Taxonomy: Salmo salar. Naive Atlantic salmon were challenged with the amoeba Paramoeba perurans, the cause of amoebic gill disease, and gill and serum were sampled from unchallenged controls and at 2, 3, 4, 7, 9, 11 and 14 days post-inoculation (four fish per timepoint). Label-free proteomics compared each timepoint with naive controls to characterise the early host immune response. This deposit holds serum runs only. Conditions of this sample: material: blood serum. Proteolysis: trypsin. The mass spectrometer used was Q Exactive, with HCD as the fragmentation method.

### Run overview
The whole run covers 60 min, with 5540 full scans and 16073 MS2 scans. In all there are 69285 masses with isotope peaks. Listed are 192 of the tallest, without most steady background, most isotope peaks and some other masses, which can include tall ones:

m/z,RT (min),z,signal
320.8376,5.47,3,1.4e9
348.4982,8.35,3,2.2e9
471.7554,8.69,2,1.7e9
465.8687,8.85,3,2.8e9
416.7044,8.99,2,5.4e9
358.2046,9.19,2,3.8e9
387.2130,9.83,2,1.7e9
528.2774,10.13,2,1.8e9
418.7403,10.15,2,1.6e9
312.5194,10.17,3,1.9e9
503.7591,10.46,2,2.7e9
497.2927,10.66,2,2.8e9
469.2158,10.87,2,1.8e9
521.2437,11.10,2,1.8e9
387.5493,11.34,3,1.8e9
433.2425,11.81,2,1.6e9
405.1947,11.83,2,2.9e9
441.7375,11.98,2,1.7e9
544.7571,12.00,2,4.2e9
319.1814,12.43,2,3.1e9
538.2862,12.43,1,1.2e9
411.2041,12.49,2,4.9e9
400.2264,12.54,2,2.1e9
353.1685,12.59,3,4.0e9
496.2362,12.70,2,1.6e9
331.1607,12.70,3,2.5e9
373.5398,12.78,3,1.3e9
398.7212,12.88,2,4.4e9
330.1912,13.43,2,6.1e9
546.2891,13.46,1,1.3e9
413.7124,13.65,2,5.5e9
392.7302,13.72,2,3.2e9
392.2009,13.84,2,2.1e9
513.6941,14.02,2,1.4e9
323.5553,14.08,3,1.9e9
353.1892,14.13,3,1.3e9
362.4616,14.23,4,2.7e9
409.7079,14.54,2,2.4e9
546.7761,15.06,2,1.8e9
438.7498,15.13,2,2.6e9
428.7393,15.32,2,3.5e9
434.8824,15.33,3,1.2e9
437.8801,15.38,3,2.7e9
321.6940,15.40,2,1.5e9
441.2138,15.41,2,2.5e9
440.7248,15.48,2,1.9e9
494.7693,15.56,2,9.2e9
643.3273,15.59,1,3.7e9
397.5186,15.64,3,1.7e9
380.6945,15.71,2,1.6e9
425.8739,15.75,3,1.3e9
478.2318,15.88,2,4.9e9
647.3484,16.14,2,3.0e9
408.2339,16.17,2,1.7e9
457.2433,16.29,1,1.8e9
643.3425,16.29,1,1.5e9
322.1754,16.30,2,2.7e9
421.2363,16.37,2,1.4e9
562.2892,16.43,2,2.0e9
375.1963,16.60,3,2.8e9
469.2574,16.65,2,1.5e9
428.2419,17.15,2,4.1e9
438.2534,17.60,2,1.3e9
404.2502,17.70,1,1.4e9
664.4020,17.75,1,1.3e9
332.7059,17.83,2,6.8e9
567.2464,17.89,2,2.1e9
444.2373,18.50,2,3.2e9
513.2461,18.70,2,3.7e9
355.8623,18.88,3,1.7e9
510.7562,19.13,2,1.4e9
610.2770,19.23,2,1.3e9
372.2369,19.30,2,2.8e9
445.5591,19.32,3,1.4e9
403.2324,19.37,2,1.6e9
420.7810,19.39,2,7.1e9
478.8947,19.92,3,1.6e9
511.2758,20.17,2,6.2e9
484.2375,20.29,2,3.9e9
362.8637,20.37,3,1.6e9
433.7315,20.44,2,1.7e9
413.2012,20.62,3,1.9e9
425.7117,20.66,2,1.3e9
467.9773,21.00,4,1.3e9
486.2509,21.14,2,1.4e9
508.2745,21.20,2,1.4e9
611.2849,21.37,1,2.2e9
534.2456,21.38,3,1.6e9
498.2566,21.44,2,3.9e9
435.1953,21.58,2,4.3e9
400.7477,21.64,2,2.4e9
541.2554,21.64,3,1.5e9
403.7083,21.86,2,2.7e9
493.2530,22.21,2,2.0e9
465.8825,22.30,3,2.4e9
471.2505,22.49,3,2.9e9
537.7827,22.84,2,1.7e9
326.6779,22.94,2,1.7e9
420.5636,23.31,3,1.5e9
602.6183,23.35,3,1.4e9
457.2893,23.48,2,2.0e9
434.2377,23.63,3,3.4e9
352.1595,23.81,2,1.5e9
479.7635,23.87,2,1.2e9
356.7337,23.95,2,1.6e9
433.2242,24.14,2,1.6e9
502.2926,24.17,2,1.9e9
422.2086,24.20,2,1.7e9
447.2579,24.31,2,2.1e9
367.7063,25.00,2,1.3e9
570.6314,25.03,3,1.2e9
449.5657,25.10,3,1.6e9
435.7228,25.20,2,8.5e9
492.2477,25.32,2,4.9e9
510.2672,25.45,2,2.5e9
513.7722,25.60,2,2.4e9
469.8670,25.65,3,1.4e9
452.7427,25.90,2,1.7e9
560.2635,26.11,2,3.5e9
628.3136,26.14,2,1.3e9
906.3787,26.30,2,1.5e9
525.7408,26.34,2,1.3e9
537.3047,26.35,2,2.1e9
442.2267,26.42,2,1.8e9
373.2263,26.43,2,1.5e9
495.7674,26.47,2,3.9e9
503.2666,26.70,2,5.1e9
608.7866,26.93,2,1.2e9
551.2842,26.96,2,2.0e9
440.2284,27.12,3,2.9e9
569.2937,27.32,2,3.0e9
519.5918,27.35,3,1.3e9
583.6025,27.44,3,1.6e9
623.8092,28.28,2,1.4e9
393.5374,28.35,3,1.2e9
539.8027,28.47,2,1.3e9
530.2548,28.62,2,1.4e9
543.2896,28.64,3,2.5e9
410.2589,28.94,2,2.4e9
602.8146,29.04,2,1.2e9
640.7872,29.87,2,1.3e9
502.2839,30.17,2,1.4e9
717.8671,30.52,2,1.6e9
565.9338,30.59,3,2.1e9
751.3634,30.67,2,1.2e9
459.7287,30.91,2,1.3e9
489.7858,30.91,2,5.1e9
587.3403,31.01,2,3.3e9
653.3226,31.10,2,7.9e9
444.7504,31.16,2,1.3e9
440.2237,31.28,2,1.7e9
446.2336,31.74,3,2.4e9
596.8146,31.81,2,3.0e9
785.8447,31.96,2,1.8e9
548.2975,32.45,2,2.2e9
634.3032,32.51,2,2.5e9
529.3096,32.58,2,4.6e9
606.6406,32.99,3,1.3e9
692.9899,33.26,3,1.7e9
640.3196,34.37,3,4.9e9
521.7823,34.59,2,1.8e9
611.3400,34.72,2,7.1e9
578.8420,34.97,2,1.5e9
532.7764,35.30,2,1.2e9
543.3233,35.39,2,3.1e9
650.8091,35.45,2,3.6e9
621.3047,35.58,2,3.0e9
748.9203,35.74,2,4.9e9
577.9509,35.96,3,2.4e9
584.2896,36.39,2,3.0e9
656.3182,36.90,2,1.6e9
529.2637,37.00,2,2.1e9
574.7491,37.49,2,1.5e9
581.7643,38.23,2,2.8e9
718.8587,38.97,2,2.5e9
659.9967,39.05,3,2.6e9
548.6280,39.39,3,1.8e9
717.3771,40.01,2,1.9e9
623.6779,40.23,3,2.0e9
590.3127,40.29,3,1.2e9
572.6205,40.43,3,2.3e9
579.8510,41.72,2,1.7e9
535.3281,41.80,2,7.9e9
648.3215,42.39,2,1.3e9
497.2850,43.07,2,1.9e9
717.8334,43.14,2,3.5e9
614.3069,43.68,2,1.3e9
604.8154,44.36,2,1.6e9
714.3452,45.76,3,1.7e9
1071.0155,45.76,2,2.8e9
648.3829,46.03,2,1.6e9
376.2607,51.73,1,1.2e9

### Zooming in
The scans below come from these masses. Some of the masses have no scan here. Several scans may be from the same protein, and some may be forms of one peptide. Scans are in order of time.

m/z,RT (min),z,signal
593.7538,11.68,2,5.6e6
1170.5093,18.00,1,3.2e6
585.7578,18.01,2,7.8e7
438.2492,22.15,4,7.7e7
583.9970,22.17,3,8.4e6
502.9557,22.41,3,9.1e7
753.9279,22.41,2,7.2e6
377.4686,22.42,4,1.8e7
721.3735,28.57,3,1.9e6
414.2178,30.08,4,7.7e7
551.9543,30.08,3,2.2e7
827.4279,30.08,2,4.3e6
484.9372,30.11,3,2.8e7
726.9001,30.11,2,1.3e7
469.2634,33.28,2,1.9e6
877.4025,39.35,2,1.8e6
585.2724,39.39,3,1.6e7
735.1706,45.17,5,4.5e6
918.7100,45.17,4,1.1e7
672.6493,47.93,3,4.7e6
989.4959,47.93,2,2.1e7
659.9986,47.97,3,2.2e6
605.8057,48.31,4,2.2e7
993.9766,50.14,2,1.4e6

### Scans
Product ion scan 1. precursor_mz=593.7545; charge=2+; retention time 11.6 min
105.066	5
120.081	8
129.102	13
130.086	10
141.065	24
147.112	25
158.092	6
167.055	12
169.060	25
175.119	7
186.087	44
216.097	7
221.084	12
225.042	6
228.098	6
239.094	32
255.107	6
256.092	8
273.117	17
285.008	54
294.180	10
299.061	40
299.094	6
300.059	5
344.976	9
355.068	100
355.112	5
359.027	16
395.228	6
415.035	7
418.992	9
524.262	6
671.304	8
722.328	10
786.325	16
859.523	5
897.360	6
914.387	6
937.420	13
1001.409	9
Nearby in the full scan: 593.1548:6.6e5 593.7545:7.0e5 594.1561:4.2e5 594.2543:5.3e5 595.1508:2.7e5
Ion assignments: 147.112 y1 +K | 294.180 y2 +F | 395.228 y3 +T | 524.262 y4 +E | 671.304 y5 +M[Oxidation] | 786.325 y6 +D | 914.387 y7 +Q | 1001.409 y8 +S | 186.087 b2 +AN | 273.117 b3 +S | 129.102 y1-H2O | 130.086 y1-NH3 | 722.328 y6-CH4SO | 897.360 y7-NH3 | 937.420 y8-CH4SO | 169.060 b2-NH3 | 255.107 b3-H2O | 256.092 b3-NH3 | 158.092 a2 | 120.081 F immonium
Candidates, best first: {"ANSQDM[Oxidation]ETFK": "confident"}

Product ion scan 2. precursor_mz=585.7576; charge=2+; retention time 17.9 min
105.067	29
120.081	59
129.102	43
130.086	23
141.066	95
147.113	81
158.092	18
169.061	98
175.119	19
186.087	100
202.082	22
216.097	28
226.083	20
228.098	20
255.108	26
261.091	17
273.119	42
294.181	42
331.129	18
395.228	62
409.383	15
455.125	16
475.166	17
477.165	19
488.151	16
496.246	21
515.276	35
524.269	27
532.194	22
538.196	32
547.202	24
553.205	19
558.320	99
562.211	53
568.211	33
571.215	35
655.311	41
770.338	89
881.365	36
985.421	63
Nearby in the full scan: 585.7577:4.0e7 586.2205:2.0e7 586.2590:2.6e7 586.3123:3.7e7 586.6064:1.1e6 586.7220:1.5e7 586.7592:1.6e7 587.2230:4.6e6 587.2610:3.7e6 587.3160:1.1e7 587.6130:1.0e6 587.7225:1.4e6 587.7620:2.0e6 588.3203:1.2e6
Relative to scan 1, the neutral mass is about 15.99 Da lighter. The peaks in common include scan 1's b2, b3, y1, y2, y3 and y4. Shifted by that mass: scan 1's y5 to 655.311, y6 to 770.338, y8 to 985.421.
Ion assignments: 147.113 y1 +K | 294.181 y2 +F | 395.228 y3 +T | 524.269 y4 +E | 655.311 y5 +M | 770.338 y6 +D | 985.421 y8 +SQ | 186.087 b2 +AN | 273.119 b3 +S | 129.102 y1-H2O | 130.086 y1-NH3 | 881.365 y7-NH3 | 169.061 b2-NH3 | 255.108 b3-H2O | 158.092 a2 | 202.082 int(NS) | 216.097 int(SQ) | 261.091 int(ME) | 477.165 int(DMET) | 120.081 F immonium
Candidates, best first: {"ANSQDMETFK": "confident"}

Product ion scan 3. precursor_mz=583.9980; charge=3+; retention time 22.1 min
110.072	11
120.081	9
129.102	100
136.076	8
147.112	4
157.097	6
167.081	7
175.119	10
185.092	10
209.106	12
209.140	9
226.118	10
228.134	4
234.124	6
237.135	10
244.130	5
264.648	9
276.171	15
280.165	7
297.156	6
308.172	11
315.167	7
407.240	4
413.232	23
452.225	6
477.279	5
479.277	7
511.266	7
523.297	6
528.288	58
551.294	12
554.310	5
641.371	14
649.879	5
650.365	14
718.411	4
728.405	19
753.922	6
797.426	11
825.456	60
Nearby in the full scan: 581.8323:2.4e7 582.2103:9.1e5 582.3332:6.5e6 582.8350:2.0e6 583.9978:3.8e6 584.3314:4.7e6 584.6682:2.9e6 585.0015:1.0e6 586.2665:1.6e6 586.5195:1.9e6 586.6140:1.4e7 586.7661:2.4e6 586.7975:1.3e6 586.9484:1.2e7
Ion assignments: 175.119 y1 +R | 528.288 y4 +PQQ | 264.648 y4²⁺ | 641.371 y5 +L | 728.405 y6 +S | 825.456 y7 +P | 413.232 y7²⁺ | 477.279 y8²⁺ +K | 649.879 y11²⁺ +VVF | 718.411 y12²⁺ +H | 479.277 y12³⁺ | 753.922 y13²⁺ +A | 244.130 b2 +DK | 315.167 b3 +A | 452.225 b4 +H | 551.294 b5 +V | 650.365 b6 +V | 797.426 b7 +F | 511.266 y4-NH3 | 226.118 b2-H2O | 297.156 b3-H2O | 523.297 a5 | 157.097 int(PS-CO) | 167.081 int(PS-H2O) | 185.092 int(PS) | 209.140 int(HV-CO) | 237.135 int(HV) | 276.171 int(FK) | 308.172 int(AHV) | 407.240 int(AHVV) | 110.072 H immonium | 120.081 F immonium
Candidates, best first: {"DKAHVVFKPSLPQQR": "confident"}

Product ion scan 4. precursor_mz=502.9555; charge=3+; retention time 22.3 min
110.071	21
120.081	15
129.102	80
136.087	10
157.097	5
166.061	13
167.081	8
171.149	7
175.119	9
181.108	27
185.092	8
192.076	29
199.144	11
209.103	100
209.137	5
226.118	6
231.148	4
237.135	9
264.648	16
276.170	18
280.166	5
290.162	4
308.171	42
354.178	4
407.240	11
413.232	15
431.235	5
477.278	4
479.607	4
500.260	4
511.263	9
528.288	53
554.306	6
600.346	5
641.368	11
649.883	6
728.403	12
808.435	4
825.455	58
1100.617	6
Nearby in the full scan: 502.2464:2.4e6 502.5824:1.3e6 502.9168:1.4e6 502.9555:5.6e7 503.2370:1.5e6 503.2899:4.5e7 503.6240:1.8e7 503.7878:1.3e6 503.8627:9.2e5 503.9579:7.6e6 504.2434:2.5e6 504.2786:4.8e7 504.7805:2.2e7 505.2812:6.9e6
Against scan 3, this peptide measures about 243.13 Da lighter. The peaks in common include scan 3's y4, y4²⁺, y5, y6, y7, y7²⁺, y8²⁺ and y11²⁺. Moved by the same mass: that scan's b4 to 209.103 (b2 here), b5 to 308.171 (b3 here), b6 to 407.240 (b4 here), b7 to 554.306 (b5 here).
Ion assignments: 175.119 y1 +R | 431.235 y3 +QQ | 528.288 y4 +P | 264.648 y4²⁺ | 641.368 y5 +L | 728.403 y6 +S | 825.455 y7 +P | 413.232 y7²⁺ | 477.278 y8²⁺ +K | 1100.617 y9 +F | 600.346 y10²⁺ +V | 649.883 y11²⁺ +V | 209.103 b2 +AH | 308.171 b3 +V | 407.240 b4 +V | 554.306 b5 +F | 511.263 y4-NH3 | 808.435 y7-NH3 | 290.162 b3-H2O | 181.108 a2 | 157.097 int(PS-CO) | 167.081 int(PS-H2O) | 171.149 int(VV-CO) | 185.092 int(PS) | 199.144 int(VV) | 209.137 int(HV-CO) | 226.118 int(PQ) | 237.135 int(HV) | 276.170 int(FK) | 354.178 int(PQQ) | 110.071 H immonium | 120.081 F immonium
Candidates, best first: {"AHVVFKPSLPQQR": "confident"}

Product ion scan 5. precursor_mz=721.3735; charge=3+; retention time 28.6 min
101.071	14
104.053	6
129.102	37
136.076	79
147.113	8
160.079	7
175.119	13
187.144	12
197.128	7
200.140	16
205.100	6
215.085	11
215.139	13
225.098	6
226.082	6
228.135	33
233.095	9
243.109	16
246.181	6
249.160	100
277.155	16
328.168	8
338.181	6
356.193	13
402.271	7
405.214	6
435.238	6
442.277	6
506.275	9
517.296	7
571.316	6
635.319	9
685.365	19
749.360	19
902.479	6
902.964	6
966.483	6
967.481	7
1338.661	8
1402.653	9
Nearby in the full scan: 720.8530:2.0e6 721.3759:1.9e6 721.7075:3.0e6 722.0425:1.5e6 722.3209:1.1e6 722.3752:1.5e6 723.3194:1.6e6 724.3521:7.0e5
Ion assignments: 175.119 y1 +R | 435.238 y3 +LM[Oxidation] | 506.275 y4 +A | 635.319 y5 +E | 749.360 y6 +N | 277.155 b2 +YI | 405.214 b3 +Q | 442.277 y4-CH4SO | 571.316 y5-CH4SO | 685.365 y6-CH4SO | 249.160 a2 | 200.140 int(NI-CO) | 228.135 int(NI) | 243.109 int(QN) | 356.193 int(IQN) | 101.071 Q immonium | 104.053 M immonium | 136.076 Y immonium
Candidates, best first: {"YIQNIKPNGGTNINEALM[Oxidation]R": "probable"}

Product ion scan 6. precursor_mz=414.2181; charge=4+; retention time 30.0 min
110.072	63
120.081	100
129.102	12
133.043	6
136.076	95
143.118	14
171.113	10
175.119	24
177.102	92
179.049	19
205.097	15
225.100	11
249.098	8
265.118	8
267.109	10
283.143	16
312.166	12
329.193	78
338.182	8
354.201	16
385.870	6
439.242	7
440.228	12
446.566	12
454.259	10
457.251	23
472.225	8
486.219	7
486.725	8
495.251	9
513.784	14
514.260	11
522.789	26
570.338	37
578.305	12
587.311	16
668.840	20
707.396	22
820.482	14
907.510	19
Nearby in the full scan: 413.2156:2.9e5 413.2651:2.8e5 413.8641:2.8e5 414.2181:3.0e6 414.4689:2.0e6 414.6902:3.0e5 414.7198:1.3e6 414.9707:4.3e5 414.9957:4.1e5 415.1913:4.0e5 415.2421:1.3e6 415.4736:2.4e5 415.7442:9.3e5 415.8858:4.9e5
Ion assignments: 175.119 y1 +R | 329.193 y3 +PG | 457.251 y4 +Q | 570.338 y5 +L | 707.396 y6 +H | 354.201 y6²⁺ | 820.482 y7 +L | 907.510 y8 +S | 454.259 y8²⁺ | 522.789 y9²⁺ +H | 587.311 y10²⁺ +E | 668.840 y11²⁺ +Y | 495.251 y12³⁺ +F | 514.260 y13³⁺ +G | 171.113 b2 +LG | 312.166 y3-NH3 | 439.242 y4-H2O | 440.228 y4-NH3 | 513.784 y9-H2O²⁺ | 578.305 y10-H2O²⁺ | 143.118 a2 | 177.102 int(GF-CO) | 205.097 int(GF) | 225.100 int(HS) | 249.098 int(EH-H2O) | 267.109 int(EH) | 338.182 int(HSL) | 110.072 H immonium | 120.081 F immonium | 136.076 Y immonium
Candidates, best first: {"LGFYEHSLHLQPGR": "confident"}

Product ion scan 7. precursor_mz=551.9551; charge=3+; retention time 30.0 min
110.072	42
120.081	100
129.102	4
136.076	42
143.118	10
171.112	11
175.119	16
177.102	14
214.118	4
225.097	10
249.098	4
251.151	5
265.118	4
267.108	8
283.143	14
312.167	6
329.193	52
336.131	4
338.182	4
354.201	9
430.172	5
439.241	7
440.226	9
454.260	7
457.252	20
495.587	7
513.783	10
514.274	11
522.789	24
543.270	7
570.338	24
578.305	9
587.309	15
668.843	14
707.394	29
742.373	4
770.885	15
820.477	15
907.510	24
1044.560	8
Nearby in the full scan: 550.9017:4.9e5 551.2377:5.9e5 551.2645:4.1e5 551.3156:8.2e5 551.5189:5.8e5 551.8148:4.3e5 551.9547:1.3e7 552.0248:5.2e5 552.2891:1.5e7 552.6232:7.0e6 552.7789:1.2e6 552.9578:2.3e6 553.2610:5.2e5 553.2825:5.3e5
The same neutral mass as scan 6, in a different charge state and at about the same time. Recurring here: scan 6's y6, y6²⁺, y7, y8, y8²⁺, y9²⁺, y10²⁺ and y11²⁺.
Ion assignments: 175.119 y1 +R | 329.193 y3 +PG | 457.252 y4 +Q | 570.338 y5 +L | 707.394 y6 +H | 354.201 y6²⁺ | 820.477 y7 +L | 907.510 y8 +S | 454.260 y8²⁺ | 1044.560 y9 +H | 522.789 y9²⁺ | 587.309 y10²⁺ +E | 668.843 y11²⁺ +Y | 742.373 y12²⁺ +F | 770.885 y13²⁺ +G | 171.112 b2 +LG | 312.167 y3-NH3 | 439.241 y4-H2O | 440.226 y4-NH3 | 513.783 y9-H2O²⁺ | 514.274 y9-NH3²⁺ | 578.305 y10-H2O²⁺ | 143.118 a2 | 225.097 int(HS) | 249.098 int(EH-H2O) | 251.151 int(LH) | 267.108 int(EH) | 338.182 int(HSL) | 430.172 int(YEH) | 110.072 H immonium | 120.081 F immonium | 136.076 Y immonium
Candidates, best first: {"LGFYEHSLHLQPGR": "confident"}

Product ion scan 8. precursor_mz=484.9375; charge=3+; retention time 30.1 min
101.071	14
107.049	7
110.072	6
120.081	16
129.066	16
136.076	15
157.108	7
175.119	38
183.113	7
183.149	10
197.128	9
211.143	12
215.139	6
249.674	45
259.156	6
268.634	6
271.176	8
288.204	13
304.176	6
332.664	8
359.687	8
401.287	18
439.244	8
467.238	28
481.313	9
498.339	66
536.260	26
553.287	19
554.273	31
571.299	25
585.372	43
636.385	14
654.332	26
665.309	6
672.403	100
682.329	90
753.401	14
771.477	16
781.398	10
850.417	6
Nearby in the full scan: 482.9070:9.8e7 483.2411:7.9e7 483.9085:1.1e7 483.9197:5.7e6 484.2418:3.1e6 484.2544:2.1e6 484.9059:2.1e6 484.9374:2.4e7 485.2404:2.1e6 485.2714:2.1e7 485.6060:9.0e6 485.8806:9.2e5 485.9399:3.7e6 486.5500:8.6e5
Ion assignments: 175.119 y1 +R | 288.204 y2 +L | 401.287 y3 +L | 498.339 y4 +P | 249.674 y4²⁺ | 585.372 y5 +S | 672.403 y6 +S | 771.477 y7 +V | 304.176 b2 +RF | 467.238 b3 +Y | 554.273 b4 +S | 682.329 b5 +Q | 781.398 b6 +V | 157.108 y1-H2O | 271.176 y2-NH3 | 481.313 y4-NH3 | 536.260 b4-H2O | 268.634 b4-H2O²⁺ | 665.309 b5-NH3 | 332.664 b5-H2O²⁺ | 850.417 b7-H2O | 439.244 a3 | 654.332 a5 | 753.401 a6 | 183.149 int(PL-CO) | 211.143 int(PL) | 101.071 Q immonium | 120.081 F immonium | 136.076 Y immonium
Candidates, best first: {"RFYSQVSSPLLR": "confident"}

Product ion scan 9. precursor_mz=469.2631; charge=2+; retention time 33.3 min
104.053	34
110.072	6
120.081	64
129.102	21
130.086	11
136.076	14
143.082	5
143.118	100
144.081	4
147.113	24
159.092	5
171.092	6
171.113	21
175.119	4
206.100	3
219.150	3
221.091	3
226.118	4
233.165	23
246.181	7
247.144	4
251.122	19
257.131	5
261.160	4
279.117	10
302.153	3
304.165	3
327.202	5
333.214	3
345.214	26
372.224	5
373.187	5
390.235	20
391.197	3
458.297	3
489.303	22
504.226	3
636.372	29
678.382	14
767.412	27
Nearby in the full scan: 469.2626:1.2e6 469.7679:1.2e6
Ion assignments: 147.113 y1 +K | 246.181 y2 +V | 333.214 y3 +S | 390.235 y4 +G | 489.303 y5 +V | 636.372 y6 +F | 767.412 y7 +M | 171.113 b2 +GI | 302.153 b3 +M | 129.102 y1-H2O | 130.086 y1-NH3 | 372.224 y4-H2O | 143.118 a2 | 219.150 int(FV-CO) | 247.144 int(FV) | 251.122 int(MF-CO) | 279.117 int(MF) | 304.165 int(FVG) | 391.197 int(FVGS) | 104.053 M immonium | 120.081 F immonium
Candidates, best first: {"GIMFVGSVK": "confident"}

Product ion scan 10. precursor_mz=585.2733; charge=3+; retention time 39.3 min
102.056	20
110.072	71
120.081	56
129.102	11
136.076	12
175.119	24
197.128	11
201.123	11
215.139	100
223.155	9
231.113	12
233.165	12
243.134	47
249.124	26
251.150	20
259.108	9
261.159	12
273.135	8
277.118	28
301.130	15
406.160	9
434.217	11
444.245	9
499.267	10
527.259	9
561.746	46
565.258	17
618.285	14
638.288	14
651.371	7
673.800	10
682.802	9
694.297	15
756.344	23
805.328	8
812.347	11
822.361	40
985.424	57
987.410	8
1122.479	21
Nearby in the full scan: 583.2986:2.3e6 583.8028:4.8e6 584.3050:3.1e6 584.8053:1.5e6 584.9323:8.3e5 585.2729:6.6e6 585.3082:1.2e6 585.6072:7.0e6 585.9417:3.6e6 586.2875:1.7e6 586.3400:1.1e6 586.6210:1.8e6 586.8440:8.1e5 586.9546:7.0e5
Ion assignments: 175.119 y1 +R | 434.217 y3 +MQ | 565.258 y4 +M | 694.297 y5 +E | 822.361 y6 +Q | 985.424 y7 +Y | 1122.479 y8 +H | 561.746 y8²⁺ | 618.285 y9²⁺ +L | 682.802 y10²⁺ +E | 756.344 y11²⁺ +F | 243.134 b2 +IE | 805.328 y6-NH3 | 673.800 y10-H2O²⁺ | 812.347 y12-NH3²⁺ | 215.139 a2 | 223.155 int(LH-CO) | 249.124 int(EF-CO) | 251.150 int(LH) | 259.108 int(EF-H2O) | 273.135 int(HY-CO) | 277.118 int(EF) | 301.130 int(HY) | 406.160 int(EFE) | 527.259 int(FELH) | 102.056 E immonium | 110.072 H immonium | 120.081 F immonium | 136.076 Y immonium
Candidates, best first: {"IEFELHYQEMMQR": "confident"}

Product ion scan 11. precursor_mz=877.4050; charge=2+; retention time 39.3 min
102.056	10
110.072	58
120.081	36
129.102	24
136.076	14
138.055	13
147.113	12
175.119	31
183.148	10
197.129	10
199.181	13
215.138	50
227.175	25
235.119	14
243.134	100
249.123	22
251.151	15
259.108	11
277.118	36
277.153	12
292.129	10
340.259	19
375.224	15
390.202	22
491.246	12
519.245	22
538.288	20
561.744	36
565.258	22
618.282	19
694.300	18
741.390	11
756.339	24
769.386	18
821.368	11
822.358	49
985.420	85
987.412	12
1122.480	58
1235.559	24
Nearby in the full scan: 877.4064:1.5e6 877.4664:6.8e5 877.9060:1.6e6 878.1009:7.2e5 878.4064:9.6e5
Same neutral mass as scan 10, in a different charge state and at about the same time. Shared peaks include scan 10's y4, y5, y6, y7, y8, y8²⁺, y9²⁺ and y11²⁺.
Ion assignments: 175.119 y1 +R | 565.258 y4 +MMQ | 694.300 y5 +E | 822.358 y6 +Q | 985.420 y7 +Y | 1122.480 y8 +H | 561.744 y8²⁺ | 1235.559 y9 +L | 618.282 y9²⁺ | 756.339 y11²⁺ +FE | 243.134 b2 +IE | 390.202 b3 +F | 519.245 b4 +E | 769.386 b6 +LH | 215.138 a2 | 491.246 a4 | 741.390 a6 | 249.123 int(EF-CO) | 251.151 int(LH) | 259.108 int(EF-H2O) | 277.118 int(EF) | 292.129 int(YQ) | 102.056 E immonium | 110.072 H immonium | 120.081 F immonium | 136.076 Y immonium
Candidates, best first: {"IEFELHYQEMMQR": "confident"}

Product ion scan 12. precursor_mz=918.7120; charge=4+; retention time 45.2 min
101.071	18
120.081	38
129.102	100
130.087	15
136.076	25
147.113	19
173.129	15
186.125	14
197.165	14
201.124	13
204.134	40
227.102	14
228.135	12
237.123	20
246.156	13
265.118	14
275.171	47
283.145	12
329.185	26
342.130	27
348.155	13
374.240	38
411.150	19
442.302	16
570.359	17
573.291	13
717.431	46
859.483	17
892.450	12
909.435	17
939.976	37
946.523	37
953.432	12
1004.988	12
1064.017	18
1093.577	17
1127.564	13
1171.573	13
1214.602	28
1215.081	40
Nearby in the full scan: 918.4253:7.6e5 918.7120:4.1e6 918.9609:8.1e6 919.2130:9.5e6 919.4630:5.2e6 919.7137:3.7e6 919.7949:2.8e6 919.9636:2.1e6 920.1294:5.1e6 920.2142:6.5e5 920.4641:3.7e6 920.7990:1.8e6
Ion assignments: 147.113 y1 +K | 204.134 y2 +G | 275.171 y3 +A | 374.240 y4 +V | 859.483 y9 | 946.523 y10 +S | 1093.577 y11 +F | 892.450 y16²⁺ | 1064.017 y19²⁺ +TQN | 1214.602 y22²⁺ +SDV | 442.302 b4 | 570.359 b5 +Q | 717.431 b6 +F | 573.291 b10²⁺ | 909.435 b23³⁺ | 129.102 y1-H2O | 130.087 y1-NH3 | 186.125 y2-H2O | 1127.564 b10-H2O | 1004.988 b18-NH3²⁺ | 173.129 int(TV-CO) | 201.124 int(TV) | 227.102 int(PE) | 228.135 int(VQ) | 329.185 int(TVQ) | 342.130 int(PED) | 101.071 Q immonium | 120.081 F immonium | 136.076 Y immonium
Candidates, best first: {"KITVQFPEDSVSDVTQNHFDKYFSGSELVVAGK": "probable"}

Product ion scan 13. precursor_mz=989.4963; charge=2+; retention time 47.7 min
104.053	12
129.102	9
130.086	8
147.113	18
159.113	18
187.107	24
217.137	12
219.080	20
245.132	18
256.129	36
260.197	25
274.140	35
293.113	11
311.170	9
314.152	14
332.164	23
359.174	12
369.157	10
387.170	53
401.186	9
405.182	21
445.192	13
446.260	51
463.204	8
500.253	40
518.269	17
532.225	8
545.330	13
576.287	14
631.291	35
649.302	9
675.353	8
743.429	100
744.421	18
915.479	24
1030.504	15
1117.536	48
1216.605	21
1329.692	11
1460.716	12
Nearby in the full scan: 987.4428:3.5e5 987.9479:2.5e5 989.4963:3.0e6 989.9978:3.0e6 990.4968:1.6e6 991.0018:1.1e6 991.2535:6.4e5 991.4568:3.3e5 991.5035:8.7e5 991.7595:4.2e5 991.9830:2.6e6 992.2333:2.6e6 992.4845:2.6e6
Ion assignments: 147.113 y1 +K | 260.197 y2 +I | 446.260 y4 +GE | 545.330 y5 +V | 743.429 y7 +PT | 915.479 y9 +GD | 1030.504 y10 +D | 1117.536 y11 +S | 1216.605 y12 +V | 1329.692 y13 +L | 187.107 b2 +SV | 274.140 b3 +S | 405.182 b4 +M | 518.269 b5 +I | 649.302 b6 +M | 129.102 y1-H2O | 130.086 y1-NH3 | 256.129 b3-H2O | 387.170 b4-H2O | 500.253 b5-H2O | 631.291 b6-H2O | 159.113 a2 | 217.137 int(MI-CO) | 219.080 int(SM) | 245.132 int(MI) | 314.152 int(SMI-H2O) | 332.164 int(SMI) | 463.204 int(SMIM) | 104.053 M immonium
Candidates, best first: {"SVSMIMLVSDGDPTVGEIK": "confident"}

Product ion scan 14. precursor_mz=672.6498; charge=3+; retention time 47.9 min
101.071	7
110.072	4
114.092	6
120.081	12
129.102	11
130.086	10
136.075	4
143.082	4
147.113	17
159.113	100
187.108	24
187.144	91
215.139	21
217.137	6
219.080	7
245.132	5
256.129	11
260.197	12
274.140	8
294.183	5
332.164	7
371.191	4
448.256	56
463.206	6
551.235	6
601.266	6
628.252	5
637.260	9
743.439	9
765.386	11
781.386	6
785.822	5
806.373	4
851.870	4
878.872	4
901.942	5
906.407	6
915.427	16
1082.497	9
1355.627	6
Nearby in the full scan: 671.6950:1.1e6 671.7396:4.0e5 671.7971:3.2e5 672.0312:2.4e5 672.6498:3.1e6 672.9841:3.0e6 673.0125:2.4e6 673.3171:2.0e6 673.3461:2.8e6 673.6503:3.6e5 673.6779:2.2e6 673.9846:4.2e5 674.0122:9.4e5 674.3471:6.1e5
Ion assignments: 147.113 y1 +K | 260.197 y2 +I | 743.439 y7 | 806.373 y15²⁺ | 915.427 y17²⁺ +SM | 187.108 b2 +SV | 274.140 b3 +S | 129.102 y1-H2O | 130.086 y1-NH3 | 906.407 y17-H2O²⁺ | 256.129 b3-H2O | 159.113 a2 | 332.164 int(SMI) | 463.206 int(SMIM)
Candidates, best first: {"SVSMIMLVSDGDPTVGEIK + a calcium ion in place of two protons (+37.947 Da) (site open)": "possible"}

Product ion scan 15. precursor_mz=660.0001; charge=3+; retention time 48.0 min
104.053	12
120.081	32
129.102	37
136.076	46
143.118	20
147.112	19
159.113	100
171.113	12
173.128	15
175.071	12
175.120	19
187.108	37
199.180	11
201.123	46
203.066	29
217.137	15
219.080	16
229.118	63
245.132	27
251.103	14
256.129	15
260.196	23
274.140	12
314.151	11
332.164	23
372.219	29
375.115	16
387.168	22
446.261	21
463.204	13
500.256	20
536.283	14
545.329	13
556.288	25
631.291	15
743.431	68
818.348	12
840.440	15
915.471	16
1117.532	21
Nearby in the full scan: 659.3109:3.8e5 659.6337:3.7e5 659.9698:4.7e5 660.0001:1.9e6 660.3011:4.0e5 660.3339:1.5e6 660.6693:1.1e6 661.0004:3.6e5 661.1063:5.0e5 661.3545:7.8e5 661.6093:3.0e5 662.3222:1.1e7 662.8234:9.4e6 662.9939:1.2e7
Same neutral mass as scan 13, in a different charge state and at about the same time. The peaks in common include that scan's b3, y1, y2, y4, y5, y7, y9 and y11.
Ion assignments: 147.112 y1 +K | 260.196 y2 +I | 446.261 y4 +GE | 545.329 y5 +V | 743.431 y7 +PT | 372.219 y7²⁺ | 915.471 y9 +GD | 1117.532 y11 +SD | 187.108 b2 +SV | 274.140 b3 +S | 129.102 y1-H2O | 840.440 y8-H2O | 256.129 b3-H2O | 387.168 b4-H2O | 500.256 b5-H2O | 631.291 b6-H2O | 159.113 a2 | 173.128 int(TV-CO) | 175.071 int(SD-CO) | 201.123 int(TV) | 203.066 int(SD) | 217.137 int(MI-CO) | 219.080 int(SM) | 245.132 int(MI) | 314.151 int(SMI-H2O) | 332.164 int(SMI) | 375.115 int(SDGD) | 463.204 int(SMIM) | 104.053 M immonium
Candidates, best first: {"SVSMIMLVSDGDPTVGEIK": "confident"}

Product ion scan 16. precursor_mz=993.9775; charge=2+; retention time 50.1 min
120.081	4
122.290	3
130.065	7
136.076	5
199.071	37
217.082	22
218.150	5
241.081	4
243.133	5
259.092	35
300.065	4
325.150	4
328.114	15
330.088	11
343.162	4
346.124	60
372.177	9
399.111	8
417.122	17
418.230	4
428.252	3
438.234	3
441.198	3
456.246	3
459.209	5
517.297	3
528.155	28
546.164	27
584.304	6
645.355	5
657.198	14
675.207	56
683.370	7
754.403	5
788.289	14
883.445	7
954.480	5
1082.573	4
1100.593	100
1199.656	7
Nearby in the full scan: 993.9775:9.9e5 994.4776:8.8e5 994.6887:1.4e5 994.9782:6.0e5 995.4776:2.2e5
Ion assignments: 218.150 y2 +AK | 418.230 y4 +AE | 517.297 y5 +V | 645.355 y6 +Q | 1100.593 y11 | 1199.656 y12 +V | 330.088 b2 +C[Pyro-carbamidomethyl]W | 417.122 b3 +S | 546.164 b4 +E | 675.207 b5 +E | 788.289 b6 +L | 1082.573 y11-H2O | 399.111 b3-H2O | 528.155 b4-H2O | 657.198 b5-H2O | 199.071 int(SE-H2O) | 217.082 int(SE) | 241.081 int(EE-H2O) | 243.133 int(EL) | 259.092 int(EE) | 328.114 int(SEE-H2O) | 343.162 int(PGST) | 346.124 int(SEE) | 372.177 int(EEL) | 456.246 int(PGSTI) | 459.209 int(SEEL) | 584.304 int(PGSTIQ)
Candidates, best first: {"C[Pyro-carbamidomethyl]WSEELVPGSTIQVAEAK": "likely"}

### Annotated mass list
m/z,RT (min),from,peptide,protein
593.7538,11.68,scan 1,ANSQDM[Oxidation]ETFK,Inter-alpha-trypsin inhibitor heavy chain H2 (A0A1S3N022)
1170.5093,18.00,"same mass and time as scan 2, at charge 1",ANSQDMETFK,Inter-alpha-trypsin inhibitor heavy chain H2 (A0A1S3N022)
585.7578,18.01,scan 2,ANSQDMETFK,Inter-alpha-trypsin inhibitor heavy chain H2 (A0A1S3N022)
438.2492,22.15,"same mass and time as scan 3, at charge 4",DKAHVVFKPSLPQQR,Inter-alpha-trypsin inhibitor heavy chain H2 (A0A1S3N022)
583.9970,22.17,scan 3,DKAHVVFKPSLPQQR,Inter-alpha-trypsin inhibitor heavy chain H2 (A0A1S3N022)
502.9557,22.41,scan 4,AHVVFKPSLPQQR,Inter-alpha-trypsin inhibitor heavy chain H2 (A0A1S3N022)
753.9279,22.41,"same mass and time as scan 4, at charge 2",AHVVFKPSLPQQR,Inter-alpha-trypsin inhibitor heavy chain H2 (A0A1S3N022)
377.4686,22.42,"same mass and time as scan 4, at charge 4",AHVVFKPSLPQQR,Inter-alpha-trypsin inhibitor heavy chain H2 (A0A1S3N022)
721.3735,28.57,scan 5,YIQNIKPNGGTNINEALM[Oxidation]R,Inter-alpha-trypsin inhibitor heavy chain H2 (A0A1S3N022)
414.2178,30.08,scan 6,LGFYEHSLHLQPGR,Inter-alpha-trypsin inhibitor heavy chain H2 (A0A1S3N022)
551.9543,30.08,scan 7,LGFYEHSLHLQPGR,Inter-alpha-trypsin inhibitor heavy chain H2 (A0A1S3N022)
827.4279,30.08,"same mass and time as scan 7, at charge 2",LGFYEHSLHLQPGR,Inter-alpha-trypsin inhibitor heavy chain H2 (A0A1S3N022)
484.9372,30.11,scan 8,RFYSQVSSPLLR,Inter-alpha-trypsin inhibitor heavy chain H2 (A0A1S3N022)
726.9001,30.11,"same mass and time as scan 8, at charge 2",RFYSQVSSPLLR,Inter-alpha-trypsin inhibitor heavy chain H2 (A0A1S3N022)
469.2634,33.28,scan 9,GIMFVGSVK,Inter-alpha-trypsin inhibitor heavy chain H2 (A0A1S3N022)
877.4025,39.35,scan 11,IEFELHYQEMMQR,Inter-alpha-trypsin inhibitor heavy chain H2 (A0A1S3N022)
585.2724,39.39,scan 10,IEFELHYQEMMQR,Inter-alpha-trypsin inhibitor heavy chain H2 (A0A1S3N022)
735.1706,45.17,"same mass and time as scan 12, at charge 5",KITVQFPEDSVSDVTQNHFDKYFSGSELVVAGK,Inter-alpha-trypsin inhibitor heavy chain H2 (A0A1S3N022)
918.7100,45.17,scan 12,KITVQFPEDSVSDVTQNHFDKYFSGSELVVAGK,Inter-alpha-trypsin inhibitor heavy chain H2 (A0A1S3N022)
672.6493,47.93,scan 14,SVSMIMLVSDGDPTVGEIK with a calcium ion in place of two protons (+37.947 Da); the site is not settled (only a guess),"Inter-alpha-trypsin inhibitor heavy chain H2 (A0A1S3N022), if the peptide is right"
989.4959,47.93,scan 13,SVSMIMLVSDGDPTVGEIK,Inter-alpha-trypsin inhibitor heavy chain H2 (A0A1S3N022)
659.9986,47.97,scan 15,SVSMIMLVSDGDPTVGEIK,Inter-alpha-trypsin inhibitor heavy chain H2 (A0A1S3N022)
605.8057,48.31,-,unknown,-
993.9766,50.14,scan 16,C[Pyro-carbamidomethyl]WSEELVPGSTIQVAEAK (uncertain),"Inter-alpha-trypsin inhibitor heavy chain H2 (A0A1S3N022), if the peptide is right"

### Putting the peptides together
- Scans 1, 2, 3, 4, 5, 6, 7, 8, 9, 10, 11, 12, 13 and 15: 10 peptides of Inter-alpha-trypsin inhibitor heavy chain H2 (LOC106576198, A0A1S3N022). These scans cover residues 116-124, 148-157, 168-180, 182-195, 236-250, 367-385, 403-421 and 479-523 of its 939 residues. Scans 14 and 16 may belong here too.